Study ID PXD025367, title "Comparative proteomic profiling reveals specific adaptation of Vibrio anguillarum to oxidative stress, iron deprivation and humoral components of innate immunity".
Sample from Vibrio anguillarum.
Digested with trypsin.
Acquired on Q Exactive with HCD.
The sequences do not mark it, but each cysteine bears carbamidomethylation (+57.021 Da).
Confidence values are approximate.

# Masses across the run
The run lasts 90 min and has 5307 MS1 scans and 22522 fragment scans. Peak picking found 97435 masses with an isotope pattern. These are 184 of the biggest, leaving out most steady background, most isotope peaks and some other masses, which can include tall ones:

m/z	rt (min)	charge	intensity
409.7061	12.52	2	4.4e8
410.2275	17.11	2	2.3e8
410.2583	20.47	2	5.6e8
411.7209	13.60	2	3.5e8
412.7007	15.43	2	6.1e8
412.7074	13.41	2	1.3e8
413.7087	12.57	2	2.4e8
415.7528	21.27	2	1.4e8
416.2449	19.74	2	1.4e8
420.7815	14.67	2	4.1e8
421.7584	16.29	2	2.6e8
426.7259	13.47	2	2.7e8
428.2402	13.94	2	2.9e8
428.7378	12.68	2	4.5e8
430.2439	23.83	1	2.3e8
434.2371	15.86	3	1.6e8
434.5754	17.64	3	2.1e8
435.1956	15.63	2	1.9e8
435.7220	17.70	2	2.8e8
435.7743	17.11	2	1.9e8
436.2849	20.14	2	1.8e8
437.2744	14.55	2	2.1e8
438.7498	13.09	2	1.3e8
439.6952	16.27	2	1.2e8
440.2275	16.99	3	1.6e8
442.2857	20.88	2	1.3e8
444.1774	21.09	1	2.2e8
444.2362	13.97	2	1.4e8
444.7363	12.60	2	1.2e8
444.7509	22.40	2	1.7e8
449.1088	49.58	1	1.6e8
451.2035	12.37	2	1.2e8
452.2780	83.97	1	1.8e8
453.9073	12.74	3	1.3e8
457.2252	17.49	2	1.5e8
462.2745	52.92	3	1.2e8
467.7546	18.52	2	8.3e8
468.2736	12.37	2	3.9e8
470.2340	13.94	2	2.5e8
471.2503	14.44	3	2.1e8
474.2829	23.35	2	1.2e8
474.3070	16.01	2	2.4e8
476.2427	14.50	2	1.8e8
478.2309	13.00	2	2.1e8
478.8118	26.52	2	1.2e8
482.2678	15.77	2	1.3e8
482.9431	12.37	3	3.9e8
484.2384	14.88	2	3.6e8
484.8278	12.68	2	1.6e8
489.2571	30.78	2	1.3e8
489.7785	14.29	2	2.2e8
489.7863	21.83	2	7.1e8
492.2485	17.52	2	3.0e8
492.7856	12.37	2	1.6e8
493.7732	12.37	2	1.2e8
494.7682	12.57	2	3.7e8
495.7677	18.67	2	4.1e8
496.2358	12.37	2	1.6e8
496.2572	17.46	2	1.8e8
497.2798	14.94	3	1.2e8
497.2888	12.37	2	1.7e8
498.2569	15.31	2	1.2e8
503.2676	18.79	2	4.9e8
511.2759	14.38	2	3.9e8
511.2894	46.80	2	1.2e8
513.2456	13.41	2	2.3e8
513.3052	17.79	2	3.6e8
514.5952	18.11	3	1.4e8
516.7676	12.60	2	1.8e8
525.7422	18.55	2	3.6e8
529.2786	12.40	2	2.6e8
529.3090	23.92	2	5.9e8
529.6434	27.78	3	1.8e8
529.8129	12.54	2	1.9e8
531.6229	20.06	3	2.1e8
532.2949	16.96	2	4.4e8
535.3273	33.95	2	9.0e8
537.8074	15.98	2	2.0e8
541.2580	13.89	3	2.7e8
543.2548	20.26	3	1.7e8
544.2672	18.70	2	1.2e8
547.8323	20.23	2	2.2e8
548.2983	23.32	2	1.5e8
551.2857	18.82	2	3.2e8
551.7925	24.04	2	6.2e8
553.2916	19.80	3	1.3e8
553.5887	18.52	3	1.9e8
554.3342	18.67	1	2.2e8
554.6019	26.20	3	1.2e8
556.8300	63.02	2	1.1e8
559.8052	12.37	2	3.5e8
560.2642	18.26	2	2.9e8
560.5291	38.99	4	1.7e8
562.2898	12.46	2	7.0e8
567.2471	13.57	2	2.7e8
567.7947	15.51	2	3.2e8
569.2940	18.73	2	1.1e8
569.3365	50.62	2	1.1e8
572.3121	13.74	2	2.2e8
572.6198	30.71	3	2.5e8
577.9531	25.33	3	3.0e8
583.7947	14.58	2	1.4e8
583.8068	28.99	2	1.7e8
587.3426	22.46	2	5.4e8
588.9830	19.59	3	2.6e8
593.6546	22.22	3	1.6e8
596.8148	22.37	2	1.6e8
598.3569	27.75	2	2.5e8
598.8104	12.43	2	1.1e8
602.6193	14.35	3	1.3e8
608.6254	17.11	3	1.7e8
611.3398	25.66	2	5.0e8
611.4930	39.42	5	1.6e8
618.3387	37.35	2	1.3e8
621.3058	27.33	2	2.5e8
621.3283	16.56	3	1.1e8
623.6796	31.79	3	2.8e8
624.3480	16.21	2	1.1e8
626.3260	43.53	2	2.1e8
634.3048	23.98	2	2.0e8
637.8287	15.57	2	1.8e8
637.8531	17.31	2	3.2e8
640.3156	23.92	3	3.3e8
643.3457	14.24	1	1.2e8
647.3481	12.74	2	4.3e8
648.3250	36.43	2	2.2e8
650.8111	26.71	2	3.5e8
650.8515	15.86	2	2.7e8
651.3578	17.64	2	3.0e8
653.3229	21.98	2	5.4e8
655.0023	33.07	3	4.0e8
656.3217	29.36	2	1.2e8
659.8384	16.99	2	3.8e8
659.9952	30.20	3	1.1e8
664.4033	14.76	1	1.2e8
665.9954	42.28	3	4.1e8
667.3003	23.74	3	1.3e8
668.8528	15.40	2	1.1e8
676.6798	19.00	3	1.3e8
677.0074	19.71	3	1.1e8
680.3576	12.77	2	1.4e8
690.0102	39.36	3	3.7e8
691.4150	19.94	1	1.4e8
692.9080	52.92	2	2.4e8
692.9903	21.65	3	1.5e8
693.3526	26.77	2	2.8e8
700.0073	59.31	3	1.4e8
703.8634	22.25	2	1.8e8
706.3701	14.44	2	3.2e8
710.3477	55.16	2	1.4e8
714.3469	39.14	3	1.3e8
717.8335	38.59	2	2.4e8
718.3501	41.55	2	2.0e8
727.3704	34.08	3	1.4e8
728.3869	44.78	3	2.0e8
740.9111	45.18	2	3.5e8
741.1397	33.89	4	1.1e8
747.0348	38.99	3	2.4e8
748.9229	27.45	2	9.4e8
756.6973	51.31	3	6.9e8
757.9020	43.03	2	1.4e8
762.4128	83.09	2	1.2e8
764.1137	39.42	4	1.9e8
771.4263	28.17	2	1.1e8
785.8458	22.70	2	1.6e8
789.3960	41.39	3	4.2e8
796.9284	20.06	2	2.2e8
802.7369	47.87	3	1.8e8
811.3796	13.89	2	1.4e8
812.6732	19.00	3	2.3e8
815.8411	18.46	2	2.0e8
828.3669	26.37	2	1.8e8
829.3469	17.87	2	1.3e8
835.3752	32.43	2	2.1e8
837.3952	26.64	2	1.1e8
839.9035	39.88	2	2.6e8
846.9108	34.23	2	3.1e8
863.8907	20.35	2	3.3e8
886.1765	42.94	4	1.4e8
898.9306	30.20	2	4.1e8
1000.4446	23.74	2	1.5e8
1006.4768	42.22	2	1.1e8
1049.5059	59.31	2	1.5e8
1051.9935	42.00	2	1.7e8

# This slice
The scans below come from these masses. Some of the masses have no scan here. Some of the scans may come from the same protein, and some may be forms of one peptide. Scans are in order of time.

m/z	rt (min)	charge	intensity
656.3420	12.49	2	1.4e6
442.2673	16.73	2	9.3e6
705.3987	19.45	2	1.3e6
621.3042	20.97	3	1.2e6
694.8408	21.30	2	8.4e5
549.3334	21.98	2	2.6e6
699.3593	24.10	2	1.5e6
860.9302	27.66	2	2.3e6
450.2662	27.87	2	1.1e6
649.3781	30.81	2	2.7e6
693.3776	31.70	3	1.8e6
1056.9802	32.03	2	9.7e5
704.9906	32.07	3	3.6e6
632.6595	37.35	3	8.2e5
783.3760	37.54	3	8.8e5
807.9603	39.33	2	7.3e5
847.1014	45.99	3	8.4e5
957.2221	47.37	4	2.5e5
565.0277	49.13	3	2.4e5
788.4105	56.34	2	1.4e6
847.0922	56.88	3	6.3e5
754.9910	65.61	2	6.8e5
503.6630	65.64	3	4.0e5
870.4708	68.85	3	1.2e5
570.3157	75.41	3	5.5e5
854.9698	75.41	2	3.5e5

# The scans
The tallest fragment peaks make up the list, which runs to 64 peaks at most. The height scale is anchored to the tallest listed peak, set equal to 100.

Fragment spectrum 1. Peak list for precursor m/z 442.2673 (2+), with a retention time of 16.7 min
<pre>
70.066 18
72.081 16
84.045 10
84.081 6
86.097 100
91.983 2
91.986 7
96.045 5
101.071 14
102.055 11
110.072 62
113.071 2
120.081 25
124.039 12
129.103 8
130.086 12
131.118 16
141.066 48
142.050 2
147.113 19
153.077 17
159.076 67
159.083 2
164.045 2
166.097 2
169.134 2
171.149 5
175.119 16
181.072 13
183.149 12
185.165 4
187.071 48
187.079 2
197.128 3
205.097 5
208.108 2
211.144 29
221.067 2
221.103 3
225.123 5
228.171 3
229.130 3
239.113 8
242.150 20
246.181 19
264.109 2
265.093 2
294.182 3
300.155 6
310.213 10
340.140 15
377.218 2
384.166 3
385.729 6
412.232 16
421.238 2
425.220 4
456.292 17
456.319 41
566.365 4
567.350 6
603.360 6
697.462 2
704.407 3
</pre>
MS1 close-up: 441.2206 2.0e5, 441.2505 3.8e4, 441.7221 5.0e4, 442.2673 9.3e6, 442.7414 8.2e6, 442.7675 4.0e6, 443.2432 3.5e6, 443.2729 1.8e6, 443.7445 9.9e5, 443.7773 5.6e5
Suggested sequence: GELQPLVK (0.99)
Interpreted peaks:
m/z 147.113: y1+ +K
m/z 246.181: y2+ +V
m/z 456.319: y4+ +PL
m/z 697.462: y6+ +LQ
m/z 187.071: b2+ +GE
m/z 300.155: b3+ +L
m/z 129.103: y1-H2O+
m/z 130.086: y1-NH3+
m/z 228.171: y2-H2O+
m/z 567.350: y5-NH3+
m/z 159.076: a2+
m/z 183.149: PL-CO internal
m/z 211.144: PL internal
m/z 242.150: LQ internal
m/z 310.213: PLV internal
m/z 70.066: imm(P)
m/z 72.081: imm(V)
m/z 84.045: imm(E-H2O)
m/z 84.081: imm(K-NH3)
m/z 86.097: imm(L/I)
m/z 101.071: imm(Q)
m/z 102.055: imm(E)

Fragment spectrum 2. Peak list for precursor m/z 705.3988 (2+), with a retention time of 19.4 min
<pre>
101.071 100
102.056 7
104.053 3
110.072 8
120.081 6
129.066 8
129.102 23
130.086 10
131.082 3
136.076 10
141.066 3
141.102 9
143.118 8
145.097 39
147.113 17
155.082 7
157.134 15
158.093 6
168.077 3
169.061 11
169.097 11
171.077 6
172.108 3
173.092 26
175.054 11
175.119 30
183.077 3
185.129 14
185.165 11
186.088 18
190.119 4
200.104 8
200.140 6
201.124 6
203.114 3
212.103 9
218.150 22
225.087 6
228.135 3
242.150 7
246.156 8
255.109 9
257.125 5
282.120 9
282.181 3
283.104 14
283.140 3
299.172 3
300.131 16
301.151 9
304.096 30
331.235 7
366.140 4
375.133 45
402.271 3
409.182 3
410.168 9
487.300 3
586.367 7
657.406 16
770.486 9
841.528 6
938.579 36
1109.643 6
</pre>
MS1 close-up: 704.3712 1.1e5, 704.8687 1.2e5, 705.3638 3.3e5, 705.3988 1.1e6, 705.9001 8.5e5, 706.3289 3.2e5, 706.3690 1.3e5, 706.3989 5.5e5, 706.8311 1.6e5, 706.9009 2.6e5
Suggested sequence: TAQGNPAIAVQIAR (0.99)
Interpreted peaks:
m/z 175.119: y1+ +R
m/z 246.156: y2+ +A
m/z 487.300: y4+ +QI
m/z 586.367: y5+ +V
m/z 657.406: y6+ +A
m/z 770.486: y7+ +I
m/z 841.528: y8+ +A
m/z 938.579: y9+ +P
m/z 1109.643: y11+ +GN
m/z 173.092: b2+ +TA
m/z 301.151: b3+ +Q
m/z 158.093: y1-NH3+
m/z 155.082: b2-H2O+
m/z 283.140: b3-H2O+
m/z 145.097: a2+
m/z 257.125: AQG internal
m/z 282.181: PAI internal
m/z 299.172: AVQ internal
m/z 300.131: QGN internal
m/z 101.071: imm(Q)

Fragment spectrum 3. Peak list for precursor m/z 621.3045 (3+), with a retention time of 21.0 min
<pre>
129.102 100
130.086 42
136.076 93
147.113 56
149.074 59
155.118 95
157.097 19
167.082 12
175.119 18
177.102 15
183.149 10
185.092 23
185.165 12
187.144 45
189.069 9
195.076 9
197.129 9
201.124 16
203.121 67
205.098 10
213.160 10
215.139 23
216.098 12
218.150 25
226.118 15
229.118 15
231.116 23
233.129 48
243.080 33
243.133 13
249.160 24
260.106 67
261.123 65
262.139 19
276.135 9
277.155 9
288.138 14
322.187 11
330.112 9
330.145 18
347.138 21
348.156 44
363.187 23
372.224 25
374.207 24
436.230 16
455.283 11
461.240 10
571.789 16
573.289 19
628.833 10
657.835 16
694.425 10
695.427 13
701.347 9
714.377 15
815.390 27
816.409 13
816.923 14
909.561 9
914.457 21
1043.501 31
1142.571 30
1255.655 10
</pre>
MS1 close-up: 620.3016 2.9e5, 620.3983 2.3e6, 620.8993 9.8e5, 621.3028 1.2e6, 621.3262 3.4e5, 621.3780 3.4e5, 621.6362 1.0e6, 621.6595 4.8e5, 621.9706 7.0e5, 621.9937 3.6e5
Suggested sequence: MQSPYIVEVNQHNFR (0.99)
Interpreted peaks:
m/z 175.119: y1+ +R
m/z 322.187: y2+ +F
m/z 436.230: y3+ +N
m/z 573.289: y4+ +H
m/z 701.347: y5+ +Q
m/z 815.390: y6+ +N
m/z 914.457: y7+ +V
m/z 1043.501: y8+ +E
m/z 1142.571: y9+ +V
m/z 571.789: y9++
m/z 1255.655: y10+ +I
m/z 260.106: b2+ +MQ
m/z 347.138: b3+ +S
m/z 243.080: b2-NH3+
m/z 330.112: b3-NH3+
m/z 330.145: SPY-H2O internal
m/z 348.156: SPY internal
m/z 374.207: PYI internal
m/z 461.240: SPYI internal
m/z 136.076: imm(Y)

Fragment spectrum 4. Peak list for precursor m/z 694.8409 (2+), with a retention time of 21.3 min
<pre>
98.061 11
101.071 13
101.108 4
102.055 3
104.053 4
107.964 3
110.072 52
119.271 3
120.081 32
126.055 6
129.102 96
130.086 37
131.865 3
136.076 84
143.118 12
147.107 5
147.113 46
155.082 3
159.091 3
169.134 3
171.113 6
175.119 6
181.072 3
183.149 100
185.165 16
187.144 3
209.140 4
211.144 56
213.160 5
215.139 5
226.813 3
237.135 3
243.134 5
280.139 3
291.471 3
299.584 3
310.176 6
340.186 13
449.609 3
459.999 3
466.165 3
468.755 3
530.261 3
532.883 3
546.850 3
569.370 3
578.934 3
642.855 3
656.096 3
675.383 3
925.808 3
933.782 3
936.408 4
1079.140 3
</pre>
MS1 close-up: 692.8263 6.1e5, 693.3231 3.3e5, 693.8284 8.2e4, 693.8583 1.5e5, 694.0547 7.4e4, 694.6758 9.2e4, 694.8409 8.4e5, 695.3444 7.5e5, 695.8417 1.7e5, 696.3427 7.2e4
Suggested sequence: IPLEYQDGYYK (0.35)
Interpreted peaks:
m/z 147.113: y1+ +K
m/z 310.176: y2+ +Y
m/z 530.261: y4+ +GY
m/z 936.408: y7+ +YQD
m/z 211.144: b2+ +IP
m/z 129.102: y1-H2O+
m/z 130.086: y1-NH3+
m/z 183.149: a2+
m/z 215.139: LE-CO internal
m/z 243.134: LE internal
m/z 340.186: PLE internal
m/z 101.071: imm(Q)
m/z 101.108: imm(K)
m/z 102.055: imm(E)
m/z 136.076: imm(Y)

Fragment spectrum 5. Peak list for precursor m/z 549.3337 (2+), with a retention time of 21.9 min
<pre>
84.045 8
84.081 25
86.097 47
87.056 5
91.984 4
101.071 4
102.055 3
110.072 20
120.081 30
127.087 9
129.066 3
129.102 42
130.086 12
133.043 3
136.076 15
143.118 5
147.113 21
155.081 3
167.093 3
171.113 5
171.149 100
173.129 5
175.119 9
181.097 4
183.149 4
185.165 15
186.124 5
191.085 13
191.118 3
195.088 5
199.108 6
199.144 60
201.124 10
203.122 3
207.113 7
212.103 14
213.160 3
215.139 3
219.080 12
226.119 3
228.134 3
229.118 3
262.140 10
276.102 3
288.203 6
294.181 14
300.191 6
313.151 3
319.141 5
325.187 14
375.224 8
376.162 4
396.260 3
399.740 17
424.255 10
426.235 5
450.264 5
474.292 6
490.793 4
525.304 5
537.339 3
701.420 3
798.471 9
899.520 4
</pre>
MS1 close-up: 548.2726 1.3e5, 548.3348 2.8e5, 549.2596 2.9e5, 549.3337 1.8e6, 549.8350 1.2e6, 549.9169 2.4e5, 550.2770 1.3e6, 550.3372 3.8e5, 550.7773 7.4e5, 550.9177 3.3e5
Suggested sequence: VVTPNLVIDK (0.99)
Interpreted peaks:
m/z 147.113: y1+ +K
m/z 262.140: y2+ +D
m/z 375.224: y3+ +I
m/z 474.292: y4+ +V
m/z 701.420: y6+ +NL
m/z 798.471: y7+ +P
m/z 399.740: y7++
m/z 899.520: y8+ +T
m/z 450.264: y8++
m/z 199.144: b2+ +VV
m/z 300.191: b3+ +T
m/z 129.102: y1-H2O+
m/z 130.086: y1-NH3+
m/z 490.793: y9-H2O++
m/z 171.149: a2+
m/z 171.113: TP-CO internal
m/z 173.129: VT-CO internal
m/z 181.097: TP-H2O internal
m/z 185.165: LV-CO internal
m/z 199.108: TP internal
m/z 201.124: VT internal
m/z 212.103: PN internal
m/z 213.160: LV internal
m/z 228.134: NL internal
m/z 229.118: ID internal
m/z 313.151: TPN internal
m/z 325.187: PNL internal
m/z 424.255: PNLV internal
m/z 426.235: TPNL internal
m/z 537.339: PNLVI internal
m/z 84.081: imm(K-NH3)
m/z 86.097: imm(L/I)
m/z 87.056: imm(N)

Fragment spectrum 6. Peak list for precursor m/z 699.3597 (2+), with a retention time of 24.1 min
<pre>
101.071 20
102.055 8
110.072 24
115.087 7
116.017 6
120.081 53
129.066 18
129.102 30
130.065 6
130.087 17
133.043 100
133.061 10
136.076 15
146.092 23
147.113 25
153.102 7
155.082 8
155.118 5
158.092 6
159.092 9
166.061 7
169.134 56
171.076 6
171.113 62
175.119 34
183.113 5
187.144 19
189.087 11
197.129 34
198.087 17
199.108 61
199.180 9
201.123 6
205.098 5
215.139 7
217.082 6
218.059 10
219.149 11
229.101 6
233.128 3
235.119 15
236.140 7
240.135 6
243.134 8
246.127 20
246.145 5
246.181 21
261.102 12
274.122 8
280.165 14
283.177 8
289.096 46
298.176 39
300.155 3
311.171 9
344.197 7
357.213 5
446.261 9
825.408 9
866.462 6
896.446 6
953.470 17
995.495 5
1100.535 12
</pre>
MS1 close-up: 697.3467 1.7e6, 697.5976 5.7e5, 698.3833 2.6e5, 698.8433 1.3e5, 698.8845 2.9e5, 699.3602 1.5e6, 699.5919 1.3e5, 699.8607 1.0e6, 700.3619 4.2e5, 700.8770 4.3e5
Suggested sequence: TPVFGAATSYVER (0.99)
Interpreted peaks:
m/z 175.119: y1+ +R
m/z 825.408: y7+
m/z 896.446: y8+ +A
m/z 953.470: y9+ +G
m/z 1100.535: y10+ +F
m/z 199.108: b2+ +TP
m/z 298.176: b3+ +V
m/z 158.092: y1-NH3+
m/z 280.165: b3-H2O+
m/z 171.113: a2+
m/z 344.197: PVF internal
m/z 102.055: imm(E)
m/z 120.081: imm(F)
m/z 136.076: imm(Y)

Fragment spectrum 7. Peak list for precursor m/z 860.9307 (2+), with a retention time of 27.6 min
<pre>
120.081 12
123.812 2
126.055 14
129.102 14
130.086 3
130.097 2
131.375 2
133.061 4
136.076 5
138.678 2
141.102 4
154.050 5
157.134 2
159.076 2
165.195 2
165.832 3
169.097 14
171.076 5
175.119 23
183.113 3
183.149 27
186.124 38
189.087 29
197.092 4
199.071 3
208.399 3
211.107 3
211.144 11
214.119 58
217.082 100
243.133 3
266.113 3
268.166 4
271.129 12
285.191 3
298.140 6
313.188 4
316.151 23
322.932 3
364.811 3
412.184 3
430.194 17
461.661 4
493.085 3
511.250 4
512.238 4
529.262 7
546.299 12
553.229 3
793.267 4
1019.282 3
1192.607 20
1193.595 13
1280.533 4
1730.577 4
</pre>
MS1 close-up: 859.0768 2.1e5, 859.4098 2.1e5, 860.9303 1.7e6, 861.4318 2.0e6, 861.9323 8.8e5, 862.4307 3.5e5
Suggested sequence: SEVNVPLSFSDTAAQR (0.90)
Interpreted peaks:
m/z 175.119: y1+ +R
m/z 546.299: y5+
m/z 1192.607: y11+
m/z 217.082: b2+ +SE
m/z 316.151: b3+ +V
m/z 430.194: b4+ +N
m/z 529.262: b5+ +V
m/z 199.071: b2-H2O+
m/z 298.140: b3-H2O+
m/z 412.184: b4-H2O+
m/z 511.250: b5-H2O+
m/z 512.238: b5-NH3+
m/z 189.087: a2+
m/z 183.149: PL-CO internal
m/z 186.124: VN-CO internal
m/z 211.144: PL internal
m/z 214.119: VN internal
m/z 313.188: VNV internal
m/z 120.081: imm(F)

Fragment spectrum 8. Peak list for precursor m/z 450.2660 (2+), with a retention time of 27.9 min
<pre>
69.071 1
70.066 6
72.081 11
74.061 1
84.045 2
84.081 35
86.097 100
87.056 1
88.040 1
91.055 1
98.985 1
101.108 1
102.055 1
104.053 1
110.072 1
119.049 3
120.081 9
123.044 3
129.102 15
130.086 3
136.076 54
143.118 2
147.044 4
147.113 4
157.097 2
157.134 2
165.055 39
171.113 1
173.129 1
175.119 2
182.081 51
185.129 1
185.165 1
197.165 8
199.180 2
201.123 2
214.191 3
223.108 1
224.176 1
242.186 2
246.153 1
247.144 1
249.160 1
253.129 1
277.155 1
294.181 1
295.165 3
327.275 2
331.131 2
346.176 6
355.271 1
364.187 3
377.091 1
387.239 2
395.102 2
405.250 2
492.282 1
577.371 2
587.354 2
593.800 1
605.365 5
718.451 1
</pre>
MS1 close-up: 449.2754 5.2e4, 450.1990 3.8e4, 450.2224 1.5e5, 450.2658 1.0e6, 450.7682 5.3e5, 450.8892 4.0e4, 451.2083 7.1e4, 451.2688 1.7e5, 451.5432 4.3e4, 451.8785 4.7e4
Suggested sequence: KLYSLLY (0.99)
Interpreted peaks:
m/z 182.081: y1+ +Y
m/z 295.165: y2+ +L
m/z 242.186: b2+ +KL
m/z 405.250: b3+ +Y
m/z 492.282: b4+ +S
m/z 605.365: b5+ +L
m/z 718.451: b6+ +L
m/z 277.155: y2-H2O+
m/z 224.176: b2-H2O+
m/z 387.239: b3-H2O+
m/z 587.354: b5-H2O+
m/z 294.181: b5-H2O++
m/z 101.108: a1+
m/z 214.191: a2+
m/z 577.371: a5+
m/z 173.129: SL-CO internal
m/z 201.123: SL internal
m/z 346.176: LYS-H2O internal
m/z 364.187: LYS internal
m/z 84.081: imm(K-NH3)
m/z 86.097: imm(L/I)
m/z 136.076: imm(Y)

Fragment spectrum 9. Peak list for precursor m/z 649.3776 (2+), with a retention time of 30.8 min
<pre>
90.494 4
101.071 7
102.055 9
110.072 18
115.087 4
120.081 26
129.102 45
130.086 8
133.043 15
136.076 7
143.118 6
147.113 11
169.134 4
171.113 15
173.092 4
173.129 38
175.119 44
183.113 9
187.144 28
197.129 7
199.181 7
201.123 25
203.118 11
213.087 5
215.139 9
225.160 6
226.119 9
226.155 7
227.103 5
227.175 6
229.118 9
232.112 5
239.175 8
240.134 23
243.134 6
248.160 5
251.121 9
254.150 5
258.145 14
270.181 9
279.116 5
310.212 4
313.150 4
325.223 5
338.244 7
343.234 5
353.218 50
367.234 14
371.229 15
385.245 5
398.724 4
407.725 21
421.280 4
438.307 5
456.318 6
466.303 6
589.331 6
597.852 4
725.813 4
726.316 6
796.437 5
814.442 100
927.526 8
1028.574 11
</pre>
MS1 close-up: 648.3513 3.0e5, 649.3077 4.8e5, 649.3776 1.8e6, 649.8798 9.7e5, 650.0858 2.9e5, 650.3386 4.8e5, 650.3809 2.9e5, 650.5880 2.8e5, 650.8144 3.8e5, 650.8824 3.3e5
Suggested sequence: LGVTIPQSVLDR (0.99)
Interpreted peaks:
m/z 175.119: y1+ +R
m/z 589.331: y5+
m/z 814.442: y7+ +PQ
m/z 407.725: y7++
m/z 927.526: y8+ +I
m/z 1028.574: y9+ +T
m/z 171.113: b2+ +LG
m/z 270.181: b3+ +V
m/z 371.229: b4+ +T
m/z 796.437: y7-H2O+
m/z 353.218: b4-H2O+
m/z 466.303: b5-H2O+
m/z 143.118: a2+
m/z 343.234: a4+
m/z 240.134: GVT-H2O internal
m/z 258.145: GVT internal
m/z 313.150: PQS internal
m/z 101.071: imm(Q)

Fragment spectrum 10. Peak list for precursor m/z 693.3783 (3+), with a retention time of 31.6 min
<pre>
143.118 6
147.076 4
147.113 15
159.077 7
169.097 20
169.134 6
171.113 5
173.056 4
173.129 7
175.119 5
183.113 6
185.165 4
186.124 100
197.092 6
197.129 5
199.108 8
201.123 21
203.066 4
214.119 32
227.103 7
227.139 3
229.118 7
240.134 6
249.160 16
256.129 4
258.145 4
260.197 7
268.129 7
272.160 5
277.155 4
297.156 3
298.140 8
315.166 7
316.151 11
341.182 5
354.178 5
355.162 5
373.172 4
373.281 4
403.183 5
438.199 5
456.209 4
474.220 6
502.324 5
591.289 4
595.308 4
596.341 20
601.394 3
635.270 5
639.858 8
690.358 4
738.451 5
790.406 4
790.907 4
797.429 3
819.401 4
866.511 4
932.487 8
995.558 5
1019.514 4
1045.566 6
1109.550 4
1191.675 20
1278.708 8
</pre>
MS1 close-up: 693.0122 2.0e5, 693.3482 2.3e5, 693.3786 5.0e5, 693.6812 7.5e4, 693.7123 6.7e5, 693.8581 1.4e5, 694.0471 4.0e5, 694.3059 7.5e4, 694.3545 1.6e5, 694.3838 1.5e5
Suggested sequence: NVTGLSDLSPVEQHVELIK (0.99)
Interpreted peaks:
m/z 147.113: y1+ +K
m/z 260.197: y2+ +I
m/z 373.281: y3+ +L
m/z 502.324: y4+ +E
m/z 601.394: y5+ +V
m/z 738.451: y6+ +H
m/z 866.511: y7+ +Q
m/z 995.558: y8+ +E
m/z 1191.675: y10+ +PV
m/z 596.341: y10++
m/z 1278.708: y11+ +S
m/z 639.858: y11++
m/z 797.429: y14++ +SDL
m/z 214.119: b2+ +NV
m/z 315.166: b3+ +T
m/z 197.092: b2-NH3+
m/z 297.156: b3-H2O+
m/z 298.140: b3-NH3+
m/z 354.178: b4-H2O+
m/z 355.162: b4-NH3+
m/z 186.124: a2+
m/z 143.118: GL-CO internal
m/z 159.077: TG internal
m/z 169.134: PV-CO internal
m/z 171.113: GL internal
m/z 173.129: VT-CO internal
m/z 183.113: VT-H2O internal
m/z 197.129: PV internal
m/z 201.123: VT internal
m/z 203.066: SD internal
m/z 229.118: DL internal
m/z 240.134: VTG-H2O internal
m/z 258.145: VTG internal
m/z 272.160: TGL internal
m/z 316.151: LSD internal
m/z 373.172: GLSD internal
m/z 403.183: SDLS internal
m/z 591.289: PVEQH internal
m/z 690.358: PVEQHV internal

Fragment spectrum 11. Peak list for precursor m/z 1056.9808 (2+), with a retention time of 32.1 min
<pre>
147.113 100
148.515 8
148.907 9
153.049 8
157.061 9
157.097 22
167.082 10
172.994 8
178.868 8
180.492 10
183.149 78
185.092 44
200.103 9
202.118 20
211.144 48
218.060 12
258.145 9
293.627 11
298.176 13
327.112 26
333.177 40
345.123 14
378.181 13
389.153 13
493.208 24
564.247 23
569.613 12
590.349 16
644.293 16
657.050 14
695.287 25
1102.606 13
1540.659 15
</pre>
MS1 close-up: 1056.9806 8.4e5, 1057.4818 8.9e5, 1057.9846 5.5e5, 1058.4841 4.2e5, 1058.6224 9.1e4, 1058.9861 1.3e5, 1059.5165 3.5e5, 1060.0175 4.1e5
Suggested sequence: LPSCGFSSQAAQALMACGEK (0.90)
Interpreted peaks:
m/z 147.113: y1+ +K
m/z 333.177: y3+ +GE
m/z 493.208: y4+ +C
m/z 564.247: y5+ +A
m/z 695.287: y6+ +M
m/z 211.144: b2+ +LP
m/z 298.176: b3+ +S
m/z 258.145: y2-H2O+
m/z 644.293: b6-H2O+
m/z 183.149: a2+
m/z 157.097: PS-CO internal
m/z 167.082: PS-H2O internal
m/z 185.092: PS internal
m/z 200.103: QA internal
m/z 218.060: CG internal
m/z 327.112: PSC-H2O internal
m/z 345.123: PSC internal

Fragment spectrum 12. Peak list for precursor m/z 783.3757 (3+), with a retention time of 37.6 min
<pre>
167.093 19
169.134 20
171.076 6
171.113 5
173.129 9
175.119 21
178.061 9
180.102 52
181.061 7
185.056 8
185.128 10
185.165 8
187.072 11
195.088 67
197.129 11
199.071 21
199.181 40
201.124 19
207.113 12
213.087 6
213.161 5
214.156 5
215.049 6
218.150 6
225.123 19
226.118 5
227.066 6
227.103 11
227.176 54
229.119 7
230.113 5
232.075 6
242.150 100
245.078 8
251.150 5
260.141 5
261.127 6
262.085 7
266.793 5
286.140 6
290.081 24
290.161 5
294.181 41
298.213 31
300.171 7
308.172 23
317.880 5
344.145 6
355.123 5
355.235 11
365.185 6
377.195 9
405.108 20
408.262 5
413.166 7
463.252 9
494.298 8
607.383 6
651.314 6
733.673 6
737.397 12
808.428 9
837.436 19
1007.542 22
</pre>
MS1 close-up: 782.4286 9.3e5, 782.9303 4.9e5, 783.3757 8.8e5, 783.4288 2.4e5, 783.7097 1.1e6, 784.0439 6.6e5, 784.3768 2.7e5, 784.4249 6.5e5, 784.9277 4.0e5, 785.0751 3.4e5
Suggested sequence: GHISLSAAACEDEGIDDLSLFK (0.90)
Interpreted peaks:
m/z 294.181: y2+ +FK
m/z 494.298: y4+ +SL
m/z 607.383: y5+ +L
m/z 837.436: y7+ +DD
m/z 1007.542: y9+ +GI
m/z 195.088: b2+ +GH
m/z 308.172: b3+ +I
m/z 737.397: b8+
m/z 808.428: b9+ +A
m/z 290.161: b3-H2O+
m/z 377.195: b4-H2O+
m/z 167.093: a2+
m/z 230.113: SAA internal
m/z 286.140: GID internal
m/z 344.145: IDD internal
m/z 405.108: CED internal

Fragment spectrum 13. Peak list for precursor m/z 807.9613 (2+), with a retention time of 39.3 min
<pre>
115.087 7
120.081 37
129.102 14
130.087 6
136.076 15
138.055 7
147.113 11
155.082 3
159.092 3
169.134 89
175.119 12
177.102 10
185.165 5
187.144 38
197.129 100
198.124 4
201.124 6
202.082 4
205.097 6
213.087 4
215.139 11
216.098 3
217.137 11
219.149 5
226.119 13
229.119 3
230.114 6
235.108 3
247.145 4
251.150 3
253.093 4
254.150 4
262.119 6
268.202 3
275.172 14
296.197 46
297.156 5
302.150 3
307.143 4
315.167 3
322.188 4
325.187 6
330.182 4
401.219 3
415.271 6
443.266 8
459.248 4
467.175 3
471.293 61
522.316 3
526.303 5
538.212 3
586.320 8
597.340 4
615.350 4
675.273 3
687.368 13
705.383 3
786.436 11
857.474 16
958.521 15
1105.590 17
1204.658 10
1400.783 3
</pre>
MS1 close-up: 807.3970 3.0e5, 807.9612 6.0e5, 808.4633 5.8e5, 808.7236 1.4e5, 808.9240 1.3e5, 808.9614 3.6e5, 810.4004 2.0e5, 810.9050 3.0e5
Suggested sequence: TIPVVFTAVTDPVGAK (0.99)
Interpreted peaks:
m/z 147.113: y1+ +K
m/z 275.172: y3+ +GA
m/z 471.293: y5+ +PV
m/z 586.320: y6+ +D
m/z 687.368: y7+ +T
m/z 786.436: y8+ +V
m/z 857.474: y9+ +A
m/z 958.521: y10+ +T
m/z 1105.590: y11+ +F
m/z 1204.658: y12+ +V
m/z 1400.783: y14+ +PV
m/z 215.139: b2+ +TI
m/z 129.102: y1-H2O+
m/z 130.087: y1-NH3+
m/z 201.124: y2-NH3+
m/z 197.129: b2-H2O+
m/z 187.144: a2+
m/z 213.087: DP internal
m/z 219.149: VF-CO internal
m/z 247.145: VF internal
m/z 254.150: PVG internal
m/z 296.197: PVV internal
m/z 325.187: PVGA internal
m/z 443.266: PVVF internal
m/z 615.350: PVVFTA internal
m/z 120.081: imm(F)

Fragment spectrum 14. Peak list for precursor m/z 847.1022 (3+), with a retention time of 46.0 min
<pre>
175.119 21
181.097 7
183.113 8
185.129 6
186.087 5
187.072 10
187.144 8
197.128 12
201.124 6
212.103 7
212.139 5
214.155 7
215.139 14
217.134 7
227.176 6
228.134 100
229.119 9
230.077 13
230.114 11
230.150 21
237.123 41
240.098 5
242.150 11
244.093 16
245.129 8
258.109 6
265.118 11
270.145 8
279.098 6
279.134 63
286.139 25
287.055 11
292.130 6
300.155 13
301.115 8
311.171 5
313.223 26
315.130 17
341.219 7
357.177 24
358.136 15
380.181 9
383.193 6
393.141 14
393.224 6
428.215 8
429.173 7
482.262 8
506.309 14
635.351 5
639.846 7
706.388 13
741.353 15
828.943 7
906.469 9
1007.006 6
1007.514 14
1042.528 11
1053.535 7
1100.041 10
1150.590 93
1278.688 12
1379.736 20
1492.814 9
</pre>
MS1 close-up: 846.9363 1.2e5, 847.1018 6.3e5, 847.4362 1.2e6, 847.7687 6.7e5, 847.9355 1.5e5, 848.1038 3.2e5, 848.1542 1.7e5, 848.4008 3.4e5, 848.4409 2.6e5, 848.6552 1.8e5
Suggested sequence: VAGLDAGANDYLTKPFAEAELFAR (0.99)
Interpreted peaks:
m/z 175.119: y1+ +R
m/z 393.224: y3+ +FA
m/z 506.309: y4+ +L
m/z 635.351: y5+ +E
m/z 706.388: y6+ +A
m/z 906.469: y8+ +AE
m/z 1053.535: y9+ +F
m/z 1150.590: y10+ +P
m/z 1278.688: y11+ +K
m/z 639.846: y11++
m/z 1379.736: y12+ +T
m/z 1492.814: y13+ +L
m/z 1007.006: y18++
m/z 1042.528: y19++ +A
m/z 1100.041: y20++ +D
m/z 228.134: b3+ +VAG
m/z 341.219: b4+ +L
m/z 313.223: a4+
m/z 242.150: AGL internal
m/z 244.093: DAG internal
m/z 286.139: GLD internal
m/z 300.155: LDA internal
m/z 301.115: AND internal
m/z 315.130: DAGA internal
m/z 357.177: AGLD internal
m/z 358.136: GAND internal
m/z 393.141: NDY internal

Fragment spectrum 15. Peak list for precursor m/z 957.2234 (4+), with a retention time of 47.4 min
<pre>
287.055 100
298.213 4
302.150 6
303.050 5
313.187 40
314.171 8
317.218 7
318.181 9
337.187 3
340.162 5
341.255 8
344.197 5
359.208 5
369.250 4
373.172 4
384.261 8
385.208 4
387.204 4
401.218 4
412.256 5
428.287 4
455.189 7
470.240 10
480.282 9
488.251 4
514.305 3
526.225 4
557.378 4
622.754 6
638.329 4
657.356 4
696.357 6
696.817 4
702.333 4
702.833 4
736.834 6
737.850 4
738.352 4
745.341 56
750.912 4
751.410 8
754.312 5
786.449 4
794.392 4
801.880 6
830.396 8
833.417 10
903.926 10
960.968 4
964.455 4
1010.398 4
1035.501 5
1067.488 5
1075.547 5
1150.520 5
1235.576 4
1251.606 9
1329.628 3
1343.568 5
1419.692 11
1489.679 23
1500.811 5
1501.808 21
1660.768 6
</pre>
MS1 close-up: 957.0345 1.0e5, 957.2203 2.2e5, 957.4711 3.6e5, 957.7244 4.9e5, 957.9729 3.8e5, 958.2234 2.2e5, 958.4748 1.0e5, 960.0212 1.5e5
Suggested sequence: LAAIEAEWHTEPAPAAFTLFGLPNQDAMHTDYAVK (0.90)
Interpreted peaks:
m/z 317.218: y3+ +AVK
m/z 480.282: y4+ +Y
m/z 696.357: y6+ +TD
m/z 833.417: y7+ +H
m/z 964.455: y8+ +M
m/z 1035.501: y9+ +A
m/z 1150.520: y10+ +D
m/z 696.817: y12++ +NQ
m/z 1489.679: y13+ +P
m/z 745.341: y13++
m/z 801.880: y14++ +L
m/z 830.396: y15++ +G
m/z 903.926: y16++ +F
m/z 369.250: b4+
m/z 1251.606: b11+
m/z 1419.692: b13+ +PA
m/z 794.392: b15++ +PA
m/z 736.834: y13-NH3++
m/z 341.255: a4+
m/z 314.171: AIE internal
m/z 318.181: LFG internal
m/z 337.187: PAPA internal
m/z 340.162: PNQ internal
m/z 385.208: AAIE internal
m/z 387.204: PAAF internal
m/z 455.189: PNQD internal
m/z 488.251: PAAFT internal
m/z 526.225: PNQDA internal

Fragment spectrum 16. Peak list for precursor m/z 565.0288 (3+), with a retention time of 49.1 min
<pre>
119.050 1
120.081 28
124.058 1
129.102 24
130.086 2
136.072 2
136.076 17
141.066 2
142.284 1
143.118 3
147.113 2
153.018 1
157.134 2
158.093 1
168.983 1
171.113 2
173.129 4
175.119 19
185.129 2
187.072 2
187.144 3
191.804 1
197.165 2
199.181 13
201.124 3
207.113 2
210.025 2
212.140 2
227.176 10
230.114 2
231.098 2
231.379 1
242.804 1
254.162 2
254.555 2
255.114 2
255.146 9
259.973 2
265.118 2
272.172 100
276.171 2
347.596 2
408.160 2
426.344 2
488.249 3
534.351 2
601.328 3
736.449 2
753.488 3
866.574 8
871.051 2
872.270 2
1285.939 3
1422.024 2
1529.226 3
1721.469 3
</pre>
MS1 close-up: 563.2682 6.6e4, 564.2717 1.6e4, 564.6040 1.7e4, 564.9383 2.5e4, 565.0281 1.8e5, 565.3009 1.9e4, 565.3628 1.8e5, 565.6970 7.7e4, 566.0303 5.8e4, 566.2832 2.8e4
Suggested sequence: KVIILEGILLLTDPR (0.90)
Interpreted peaks:
m/z 175.119: y1+ +R
m/z 272.172: y2+ +P
m/z 488.249: y4+ +TD
m/z 601.328: y5+ +L
m/z 753.488: b7+
m/z 866.574: b8+ +I
m/z 158.093: y1-NH3+
m/z 254.162: y2-H2O+
m/z 255.146: y2-NH3+
m/z 143.118: GI-CO internal
m/z 171.113: GI internal
m/z 187.072: EG internal
m/z 199.181: II-CO internal
m/z 227.176: II internal

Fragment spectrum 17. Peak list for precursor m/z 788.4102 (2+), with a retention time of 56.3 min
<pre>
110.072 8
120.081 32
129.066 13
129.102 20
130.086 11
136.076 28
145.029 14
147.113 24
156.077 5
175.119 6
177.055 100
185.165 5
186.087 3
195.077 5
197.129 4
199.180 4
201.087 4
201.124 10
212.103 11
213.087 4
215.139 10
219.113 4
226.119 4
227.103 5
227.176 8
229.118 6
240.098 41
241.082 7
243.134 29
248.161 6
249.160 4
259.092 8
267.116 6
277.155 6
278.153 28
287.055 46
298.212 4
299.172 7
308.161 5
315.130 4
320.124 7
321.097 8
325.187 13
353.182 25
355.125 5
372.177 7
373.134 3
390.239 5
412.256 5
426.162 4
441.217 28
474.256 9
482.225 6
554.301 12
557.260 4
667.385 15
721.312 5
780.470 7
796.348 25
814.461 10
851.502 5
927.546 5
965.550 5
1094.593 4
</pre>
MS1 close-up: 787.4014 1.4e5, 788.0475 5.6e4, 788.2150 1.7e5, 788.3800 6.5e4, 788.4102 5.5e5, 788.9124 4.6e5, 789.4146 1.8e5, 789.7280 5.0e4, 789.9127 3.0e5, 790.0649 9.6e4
Suggested sequence: [Gln->pyro-Glu]-QQLEENAILLYMK (0.99)
Interpreted peaks:
m/z 147.113: y1+ +K
m/z 278.153: y2+ +M
m/z 441.217: y3+ +Y
m/z 554.301: y4+ +L
m/z 667.385: y5+ +L
m/z 780.470: y6+ +I
m/z 851.502: y7+ +A
m/z 965.550: y8+ +N
m/z 1094.593: y9+ +E
m/z 240.098: b2+ +[Gln->pyro-Glu]-QQ
m/z 353.182: b3+ +L
m/z 482.225: b4+ +E
m/z 796.348: b7+ +ENA
m/z 129.102: y1-H2O+
m/z 130.086: y1-NH3+
m/z 212.103: a2+
m/z 325.187: a3+
m/z 298.212: AIL internal
m/z 299.172: NAI internal
m/z 315.130: ENA internal
m/z 355.125: EEN-H2O internal
m/z 372.177: LEE internal
m/z 373.134: EEN internal
m/z 390.239: LLY internal
m/z 412.256: NAIL internal
m/z 136.076: imm(Y)

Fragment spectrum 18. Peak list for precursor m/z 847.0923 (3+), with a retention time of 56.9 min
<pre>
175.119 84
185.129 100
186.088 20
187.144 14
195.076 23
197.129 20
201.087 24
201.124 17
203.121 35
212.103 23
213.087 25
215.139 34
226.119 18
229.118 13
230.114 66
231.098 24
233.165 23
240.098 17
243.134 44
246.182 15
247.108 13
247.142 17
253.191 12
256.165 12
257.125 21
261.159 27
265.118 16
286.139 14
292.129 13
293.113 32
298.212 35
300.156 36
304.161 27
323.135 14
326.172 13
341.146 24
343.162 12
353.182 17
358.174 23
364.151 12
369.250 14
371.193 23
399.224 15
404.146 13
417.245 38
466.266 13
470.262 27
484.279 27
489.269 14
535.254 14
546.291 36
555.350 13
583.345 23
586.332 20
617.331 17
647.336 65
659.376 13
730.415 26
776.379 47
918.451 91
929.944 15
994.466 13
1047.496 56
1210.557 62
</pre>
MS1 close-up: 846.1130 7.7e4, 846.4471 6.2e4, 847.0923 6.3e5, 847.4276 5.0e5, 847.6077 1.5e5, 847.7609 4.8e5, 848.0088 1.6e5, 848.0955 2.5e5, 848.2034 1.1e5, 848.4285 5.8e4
Suggested sequence: LALADVFLETQQYEAAETELER (0.99)
Interpreted peaks:
m/z 175.119: y1+ +R
m/z 304.161: y2+ +E
m/z 417.245: y3+ +L
m/z 546.291: y4+ +E
m/z 647.336: y5+ +T
m/z 776.379: y6+ +E
m/z 918.451: y8+ +AA
m/z 1047.496: y9+ +E
m/z 1210.557: y10+ +Y
m/z 185.129: b2+ +LA
m/z 298.212: b3+ +L
m/z 369.250: b4+ +A
m/z 484.279: b5+ +D
m/z 583.345: b6+ +V
m/z 730.415: b7+ +F
m/z 466.266: b5-H2O+
m/z 555.350: a6+
m/z 201.087: EA internal
m/z 212.103: TQ-H2O internal
m/z 213.087: ET-H2O internal
m/z 215.139: LE-CO internal
m/z 230.114: TQ internal
m/z 231.098: ET internal
m/z 233.165: FL-CO internal
m/z 243.134: LE internal
m/z 247.142: VF internal
m/z 256.165: ALA internal
m/z 257.125: QQ internal
m/z 261.159: FL internal
m/z 265.118: YE-CO internal
m/z 286.139: ADV internal
m/z 292.129: QY internal
m/z 293.113: YE internal
m/z 300.156: LAD internal
m/z 358.174: TQQ internal
m/z 364.151: YEA internal
m/z 371.193: ALAD internal
m/z 399.224: LADV internal
m/z 489.269: VFLE internal

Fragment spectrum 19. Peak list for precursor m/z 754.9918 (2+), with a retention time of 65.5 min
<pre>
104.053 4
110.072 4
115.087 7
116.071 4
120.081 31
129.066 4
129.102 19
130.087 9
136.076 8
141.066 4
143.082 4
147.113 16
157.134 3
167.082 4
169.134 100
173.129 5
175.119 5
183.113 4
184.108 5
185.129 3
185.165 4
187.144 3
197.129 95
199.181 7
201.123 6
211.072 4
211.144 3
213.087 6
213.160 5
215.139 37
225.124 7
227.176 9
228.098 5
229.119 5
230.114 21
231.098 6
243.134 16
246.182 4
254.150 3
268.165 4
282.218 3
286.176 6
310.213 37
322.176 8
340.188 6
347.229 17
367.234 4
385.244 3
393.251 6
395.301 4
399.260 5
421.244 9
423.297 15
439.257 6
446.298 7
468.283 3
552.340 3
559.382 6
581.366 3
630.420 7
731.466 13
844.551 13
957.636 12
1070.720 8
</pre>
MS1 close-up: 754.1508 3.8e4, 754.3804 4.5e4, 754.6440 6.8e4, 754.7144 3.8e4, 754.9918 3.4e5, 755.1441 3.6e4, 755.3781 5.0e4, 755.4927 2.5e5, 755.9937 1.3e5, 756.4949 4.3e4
Suggested sequence: ELPVILLTALVTVK (0.99)
Interpreted peaks:
m/z 147.113: y1+ +K
m/z 246.182: y2+ +V
m/z 347.229: y3+ +T
m/z 446.298: y4+ +V
m/z 559.382: y5+ +L
m/z 630.420: y6+ +A
m/z 731.466: y7+ +T
m/z 844.551: y8+ +L
m/z 957.636: y9+ +L
m/z 1070.720: y10+ +I
m/z 243.134: b2+ +EL
m/z 340.188: b3+ +P
m/z 439.257: b4+ +V
m/z 552.340: b5+ +I
m/z 129.102: y1-H2O+
m/z 130.087: y1-NH3+
m/z 225.124: b2-H2O+
m/z 322.176: b3-H2O+
m/z 421.244: b4-H2O+
m/z 215.139: a2+
m/z 268.165: LTA-H2O internal
m/z 286.176: LTA internal
m/z 310.213: LPV internal
m/z 385.244: TALV internal
m/z 399.260: LLTA internal
m/z 423.297: LPVI internal

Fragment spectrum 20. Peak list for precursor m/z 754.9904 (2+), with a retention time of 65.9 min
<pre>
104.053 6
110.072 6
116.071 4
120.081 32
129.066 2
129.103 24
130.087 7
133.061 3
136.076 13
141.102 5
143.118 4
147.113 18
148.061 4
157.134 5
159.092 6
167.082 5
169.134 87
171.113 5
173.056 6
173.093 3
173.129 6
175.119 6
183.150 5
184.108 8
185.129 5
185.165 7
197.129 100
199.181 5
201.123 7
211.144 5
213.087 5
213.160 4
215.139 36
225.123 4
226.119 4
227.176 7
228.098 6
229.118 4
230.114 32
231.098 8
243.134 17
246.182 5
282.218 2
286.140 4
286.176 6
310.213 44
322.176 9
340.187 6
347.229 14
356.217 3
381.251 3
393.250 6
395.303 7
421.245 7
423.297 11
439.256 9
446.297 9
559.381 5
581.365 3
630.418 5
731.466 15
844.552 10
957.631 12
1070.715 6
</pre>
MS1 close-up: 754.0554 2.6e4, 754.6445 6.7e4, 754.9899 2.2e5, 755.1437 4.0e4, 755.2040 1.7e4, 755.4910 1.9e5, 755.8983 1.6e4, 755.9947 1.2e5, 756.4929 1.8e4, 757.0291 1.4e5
Same precursor as scan 19 and at about the same time. Shared peaks include scan 19's y3+, y4+, y5+, y6+, y7+, y8+, y9+ and y10+.
Suggested sequence: ELPVILLTALVTVK (0.99)
Interpreted peaks:
m/z 147.113: y1+ +K
m/z 246.182: y2+ +V
m/z 347.229: y3+ +T
m/z 446.297: y4+ +V
m/z 559.381: y5+ +L
m/z 630.418: y6+ +A
m/z 731.466: y7+ +T
m/z 844.552: y8+ +L
m/z 957.631: y9+ +L
m/z 1070.715: y10+ +I
m/z 243.134: b2+ +EL
m/z 340.187: b3+ +P
m/z 439.256: b4+ +V
m/z 129.103: y1-H2O+
m/z 130.087: y1-NH3+
m/z 225.123: b2-H2O+
m/z 322.176: b3-H2O+
m/z 421.245: b4-H2O+
m/z 215.139: a2+
m/z 286.176: LTA internal
m/z 310.213: LPV internal
m/z 423.297: LPVI internal

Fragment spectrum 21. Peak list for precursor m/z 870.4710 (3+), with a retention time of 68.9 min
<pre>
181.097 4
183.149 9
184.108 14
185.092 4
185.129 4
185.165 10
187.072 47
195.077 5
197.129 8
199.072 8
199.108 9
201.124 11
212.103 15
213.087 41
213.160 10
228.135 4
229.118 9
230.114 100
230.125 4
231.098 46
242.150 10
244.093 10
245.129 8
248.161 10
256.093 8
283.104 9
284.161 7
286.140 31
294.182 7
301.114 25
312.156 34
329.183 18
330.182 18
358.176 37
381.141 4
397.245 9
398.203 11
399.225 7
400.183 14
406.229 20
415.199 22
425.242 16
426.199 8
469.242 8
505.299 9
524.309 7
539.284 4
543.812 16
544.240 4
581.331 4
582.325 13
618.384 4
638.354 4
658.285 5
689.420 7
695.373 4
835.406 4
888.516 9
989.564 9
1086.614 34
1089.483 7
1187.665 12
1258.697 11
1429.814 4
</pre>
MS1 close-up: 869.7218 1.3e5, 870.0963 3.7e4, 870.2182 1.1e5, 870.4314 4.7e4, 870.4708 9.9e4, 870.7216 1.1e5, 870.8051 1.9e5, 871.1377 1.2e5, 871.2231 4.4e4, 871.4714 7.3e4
Suggested sequence: [Gln->pyro-Glu]-QFVGENPDVLVGIATPTAQALVSATK (0.99)
Interpreted peaks:
m/z 248.161: y2+ +TK
m/z 406.229: y4+ +SA
m/z 505.299: y5+ +V
m/z 618.384: y6+ +L
m/z 689.420: y7+ +A
m/z 888.516: y9+ +AQ
m/z 989.564: y10+ +T
m/z 1086.614: y11+ +P
m/z 543.812: y11++
m/z 1187.665: y12+ +T
m/z 1258.697: y13+ +A
m/z 358.176: b3+ +[Gln->pyro-Glu]-QFV
m/z 415.199: b4+ +G
m/z 544.240: b5+ +E
m/z 658.285: b6+ +N
m/z 330.182: a3+
m/z 242.150: GIA internal
m/z 283.104: GEN-H2O internal
m/z 286.140: VGE internal
m/z 301.114: GEN internal
m/z 312.156: PDV internal
m/z 398.203: PTAQ internal
m/z 400.183: VGEN internal
m/z 425.242: PDVL internal
m/z 426.199: NPDV internal
m/z 469.242: PTAQA internal
m/z 524.309: PDVLV internal
m/z 581.331: PDVLVG internal
m/z 582.325: PTAQAL internal

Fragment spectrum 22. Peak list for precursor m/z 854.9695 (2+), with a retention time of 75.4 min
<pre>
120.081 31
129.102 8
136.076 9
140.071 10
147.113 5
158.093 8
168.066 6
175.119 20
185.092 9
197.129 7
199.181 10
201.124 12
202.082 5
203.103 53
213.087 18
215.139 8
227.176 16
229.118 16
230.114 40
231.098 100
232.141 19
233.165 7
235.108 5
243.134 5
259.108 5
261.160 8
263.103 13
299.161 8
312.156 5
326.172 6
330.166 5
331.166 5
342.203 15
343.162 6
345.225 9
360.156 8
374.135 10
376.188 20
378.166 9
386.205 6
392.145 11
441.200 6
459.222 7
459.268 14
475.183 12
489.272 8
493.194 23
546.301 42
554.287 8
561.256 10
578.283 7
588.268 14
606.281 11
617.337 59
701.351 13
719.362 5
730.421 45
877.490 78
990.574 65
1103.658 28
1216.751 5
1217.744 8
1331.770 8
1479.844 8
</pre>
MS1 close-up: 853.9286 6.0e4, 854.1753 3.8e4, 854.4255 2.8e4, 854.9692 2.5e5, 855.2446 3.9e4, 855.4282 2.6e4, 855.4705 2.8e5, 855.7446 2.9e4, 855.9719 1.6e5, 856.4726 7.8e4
Suggested sequence: TEFDLLLFLASNLGR (0.99)
Interpreted peaks:
m/z 175.119: y1+ +R
m/z 232.141: y2+ +G
m/z 345.225: y3+ +L
m/z 459.268: y4+ +N
m/z 546.301: y5+ +S
m/z 617.337: y6+ +A
m/z 730.421: y7+ +L
m/z 877.490: y8+ +F
m/z 990.574: y9+ +L
m/z 1103.658: y10+ +L
m/z 1216.751: y11+ +L
m/z 1331.770: y12+ +D
m/z 231.098: b2+ +TE
m/z 378.166: b3+ +F
m/z 493.194: b4+ +D
m/z 606.281: b5+ +L
m/z 719.362: b6+ +L
m/z 158.093: y1-NH3+
m/z 213.087: b2-H2O+
m/z 360.156: b3-H2O+
m/z 475.183: b4-H2O+
m/z 588.268: b5-H2O+
m/z 701.351: b6-H2O+
m/z 203.103: a2+
m/z 578.283: a5+
m/z 199.181: LL-CO internal
m/z 201.124: DL-CO internal
m/z 202.082: SN internal
m/z 227.176: LL internal
m/z 229.118: DL internal
m/z 233.165: LF-CO internal
m/z 235.108: FD-CO internal
m/z 261.160: LF internal
m/z 263.103: FD internal
m/z 342.203: DLL internal
m/z 374.135: EFD-H2O internal
m/z 376.188: FDL internal
m/z 386.205: LASN internal
m/z 392.145: EFD internal
m/z 489.272: FDLL internal
m/z 120.081: imm(F)

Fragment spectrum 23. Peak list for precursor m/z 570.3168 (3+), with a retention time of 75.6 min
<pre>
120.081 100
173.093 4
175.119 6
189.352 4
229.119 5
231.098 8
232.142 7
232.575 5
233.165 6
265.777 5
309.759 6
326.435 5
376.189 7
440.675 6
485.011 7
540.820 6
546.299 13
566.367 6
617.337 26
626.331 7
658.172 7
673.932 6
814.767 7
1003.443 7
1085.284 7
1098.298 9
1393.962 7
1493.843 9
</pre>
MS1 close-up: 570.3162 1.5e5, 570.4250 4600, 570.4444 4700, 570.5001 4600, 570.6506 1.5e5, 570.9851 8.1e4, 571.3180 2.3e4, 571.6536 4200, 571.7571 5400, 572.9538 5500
The same neutral mass as scan 22, at another charge and at about the same time. The peaks in common include scan 22's b2+, y1+, y2+, y5+ and y6+.
Suggested sequence: TEFDLLLFLASNLGR (0.90)
Interpreted peaks:
m/z 175.119: y1+ +R
m/z 232.142: y2+ +G
m/z 546.299: y5+ +SNL
m/z 617.337: y6+ +A
m/z 231.098: b2+ +TE
m/z 229.119: DL internal
m/z 376.189: FDL internal
m/z 120.081: imm(F)

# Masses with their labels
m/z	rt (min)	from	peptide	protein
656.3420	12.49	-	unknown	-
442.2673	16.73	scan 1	GELQPLVK	Glutaredoxin (A0A191W588)
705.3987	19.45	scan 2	TAQGNPAIAVQIAR	ABC transporter substrate-binding protein (A0A191W4S6)
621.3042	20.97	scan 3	MQSPYIVEVNQHNFR	Co-chaperone YbbN (A0AAW4AEQ1)
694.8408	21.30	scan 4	IPLEYQDGYYK (only a guess)	Co-chaperone YbbN (A0AAW4AEQ1), if the peptide is right
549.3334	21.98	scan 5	VVTPNLVIDK	DNA-binding response regulator (A0A191W7S2)
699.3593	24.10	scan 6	TPVFGAATSYVER	ABC transporter substrate-binding protein (A0A191W4S6)
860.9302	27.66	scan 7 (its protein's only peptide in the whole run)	SEVNVPLSFSDTAAQR	erpA (rests on one peptide)
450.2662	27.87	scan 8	KLYSLLY	Co-chaperone YbbN (A0AAW4AEQ1)
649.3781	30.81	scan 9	LGVTIPQSVLDR	ABC transporter substrate-binding protein (A0A191W4S6)
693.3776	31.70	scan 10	NVTGLSDLSPVEQHVELIK	ABC transporter substrate-binding protein (A0A191W4S6)
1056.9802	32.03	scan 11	LPSCGFSSQAAQALMACGEK	Glutaredoxin (A0A191W588)
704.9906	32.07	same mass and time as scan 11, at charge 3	LPSCGFSSQAAQALMACGEK	Glutaredoxin (A0A191W588)
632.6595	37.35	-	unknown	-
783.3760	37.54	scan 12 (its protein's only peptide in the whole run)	GHISLSAAACEDEGIDDLSLFK	YfcL family protein (A0ABD4QQH3) (rests on one peptide)
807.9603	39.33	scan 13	TIPVVFTAVTDPVGAK	ABC transporter substrate-binding protein (A0A191W4S6)
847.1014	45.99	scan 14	VAGLDAGANDYLTKPFAEAELFAR	DNA-binding response regulator (A0A191W7S2)
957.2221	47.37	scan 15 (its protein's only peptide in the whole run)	LAAIEAEWHTEPAPAAFTLFGLPNQDAMHTDYAVK	cydA (rests on one peptide)
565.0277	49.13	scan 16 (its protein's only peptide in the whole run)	KVIILEGILLLTDPR	udk (rests on one peptide)
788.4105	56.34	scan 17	[Gln->pyro-Glu]-QQLEENAILLYMK	Glutaredoxin (A0A191W588)
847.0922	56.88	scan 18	LALADVFLETQQYEAAETELER	Co-chaperone YbbN (A0AAW4AEQ1)
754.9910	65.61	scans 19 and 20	ELPVILLTALVTVK	DNA-binding response regulator (A0A191W7S2)
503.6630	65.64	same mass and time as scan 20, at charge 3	ELPVILLTALVTVK	DNA-binding response regulator (A0A191W7S2)
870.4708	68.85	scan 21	[Gln->pyro-Glu]-QFVGENPDVLVGIATPTAQALVSATK	ABC transporter substrate-binding protein (A0A191W4S6)
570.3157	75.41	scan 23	TEFDLLLFLASNLGR	DNA-binding response regulator (A0A191W7S2)
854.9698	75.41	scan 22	TEFDLLLFLASNLGR	DNA-binding response regulator (A0A191W7S2)

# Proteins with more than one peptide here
- Scans 1, 11 and 17: 3 peptides of Glutaredoxin (DYL72_02780, A0A191W588). These scans cover residues 9-21, 26-45 and 93-100 of its 110 residues.
- Scans 2, 6, 9, 10, 13 and 21: 6 peptides of ABC transporter substrate-binding protein (DYL72_01925, A0A191W4S6). These scans cover residues 69-124, 135-153, 240-252 and 305-316 of its 321 residues.
- Scans 3, 8 and 18: 3 peptides of Co-chaperone YbbN (EAY07_17780, A0AAW4AEQ1). These scans cover residues 1-15, 152-173 and 278-284 of its 284 residues. Scan 4 may belong here too.
- Scans 5, 14, 19, 20, 22 and 23: 4 peptides of DNA-binding response regulator (DYL72_19630, A0A191W7S2). These scans cover residues 71-84, 87-110, 128-137 and 154-168 of its 219 residues.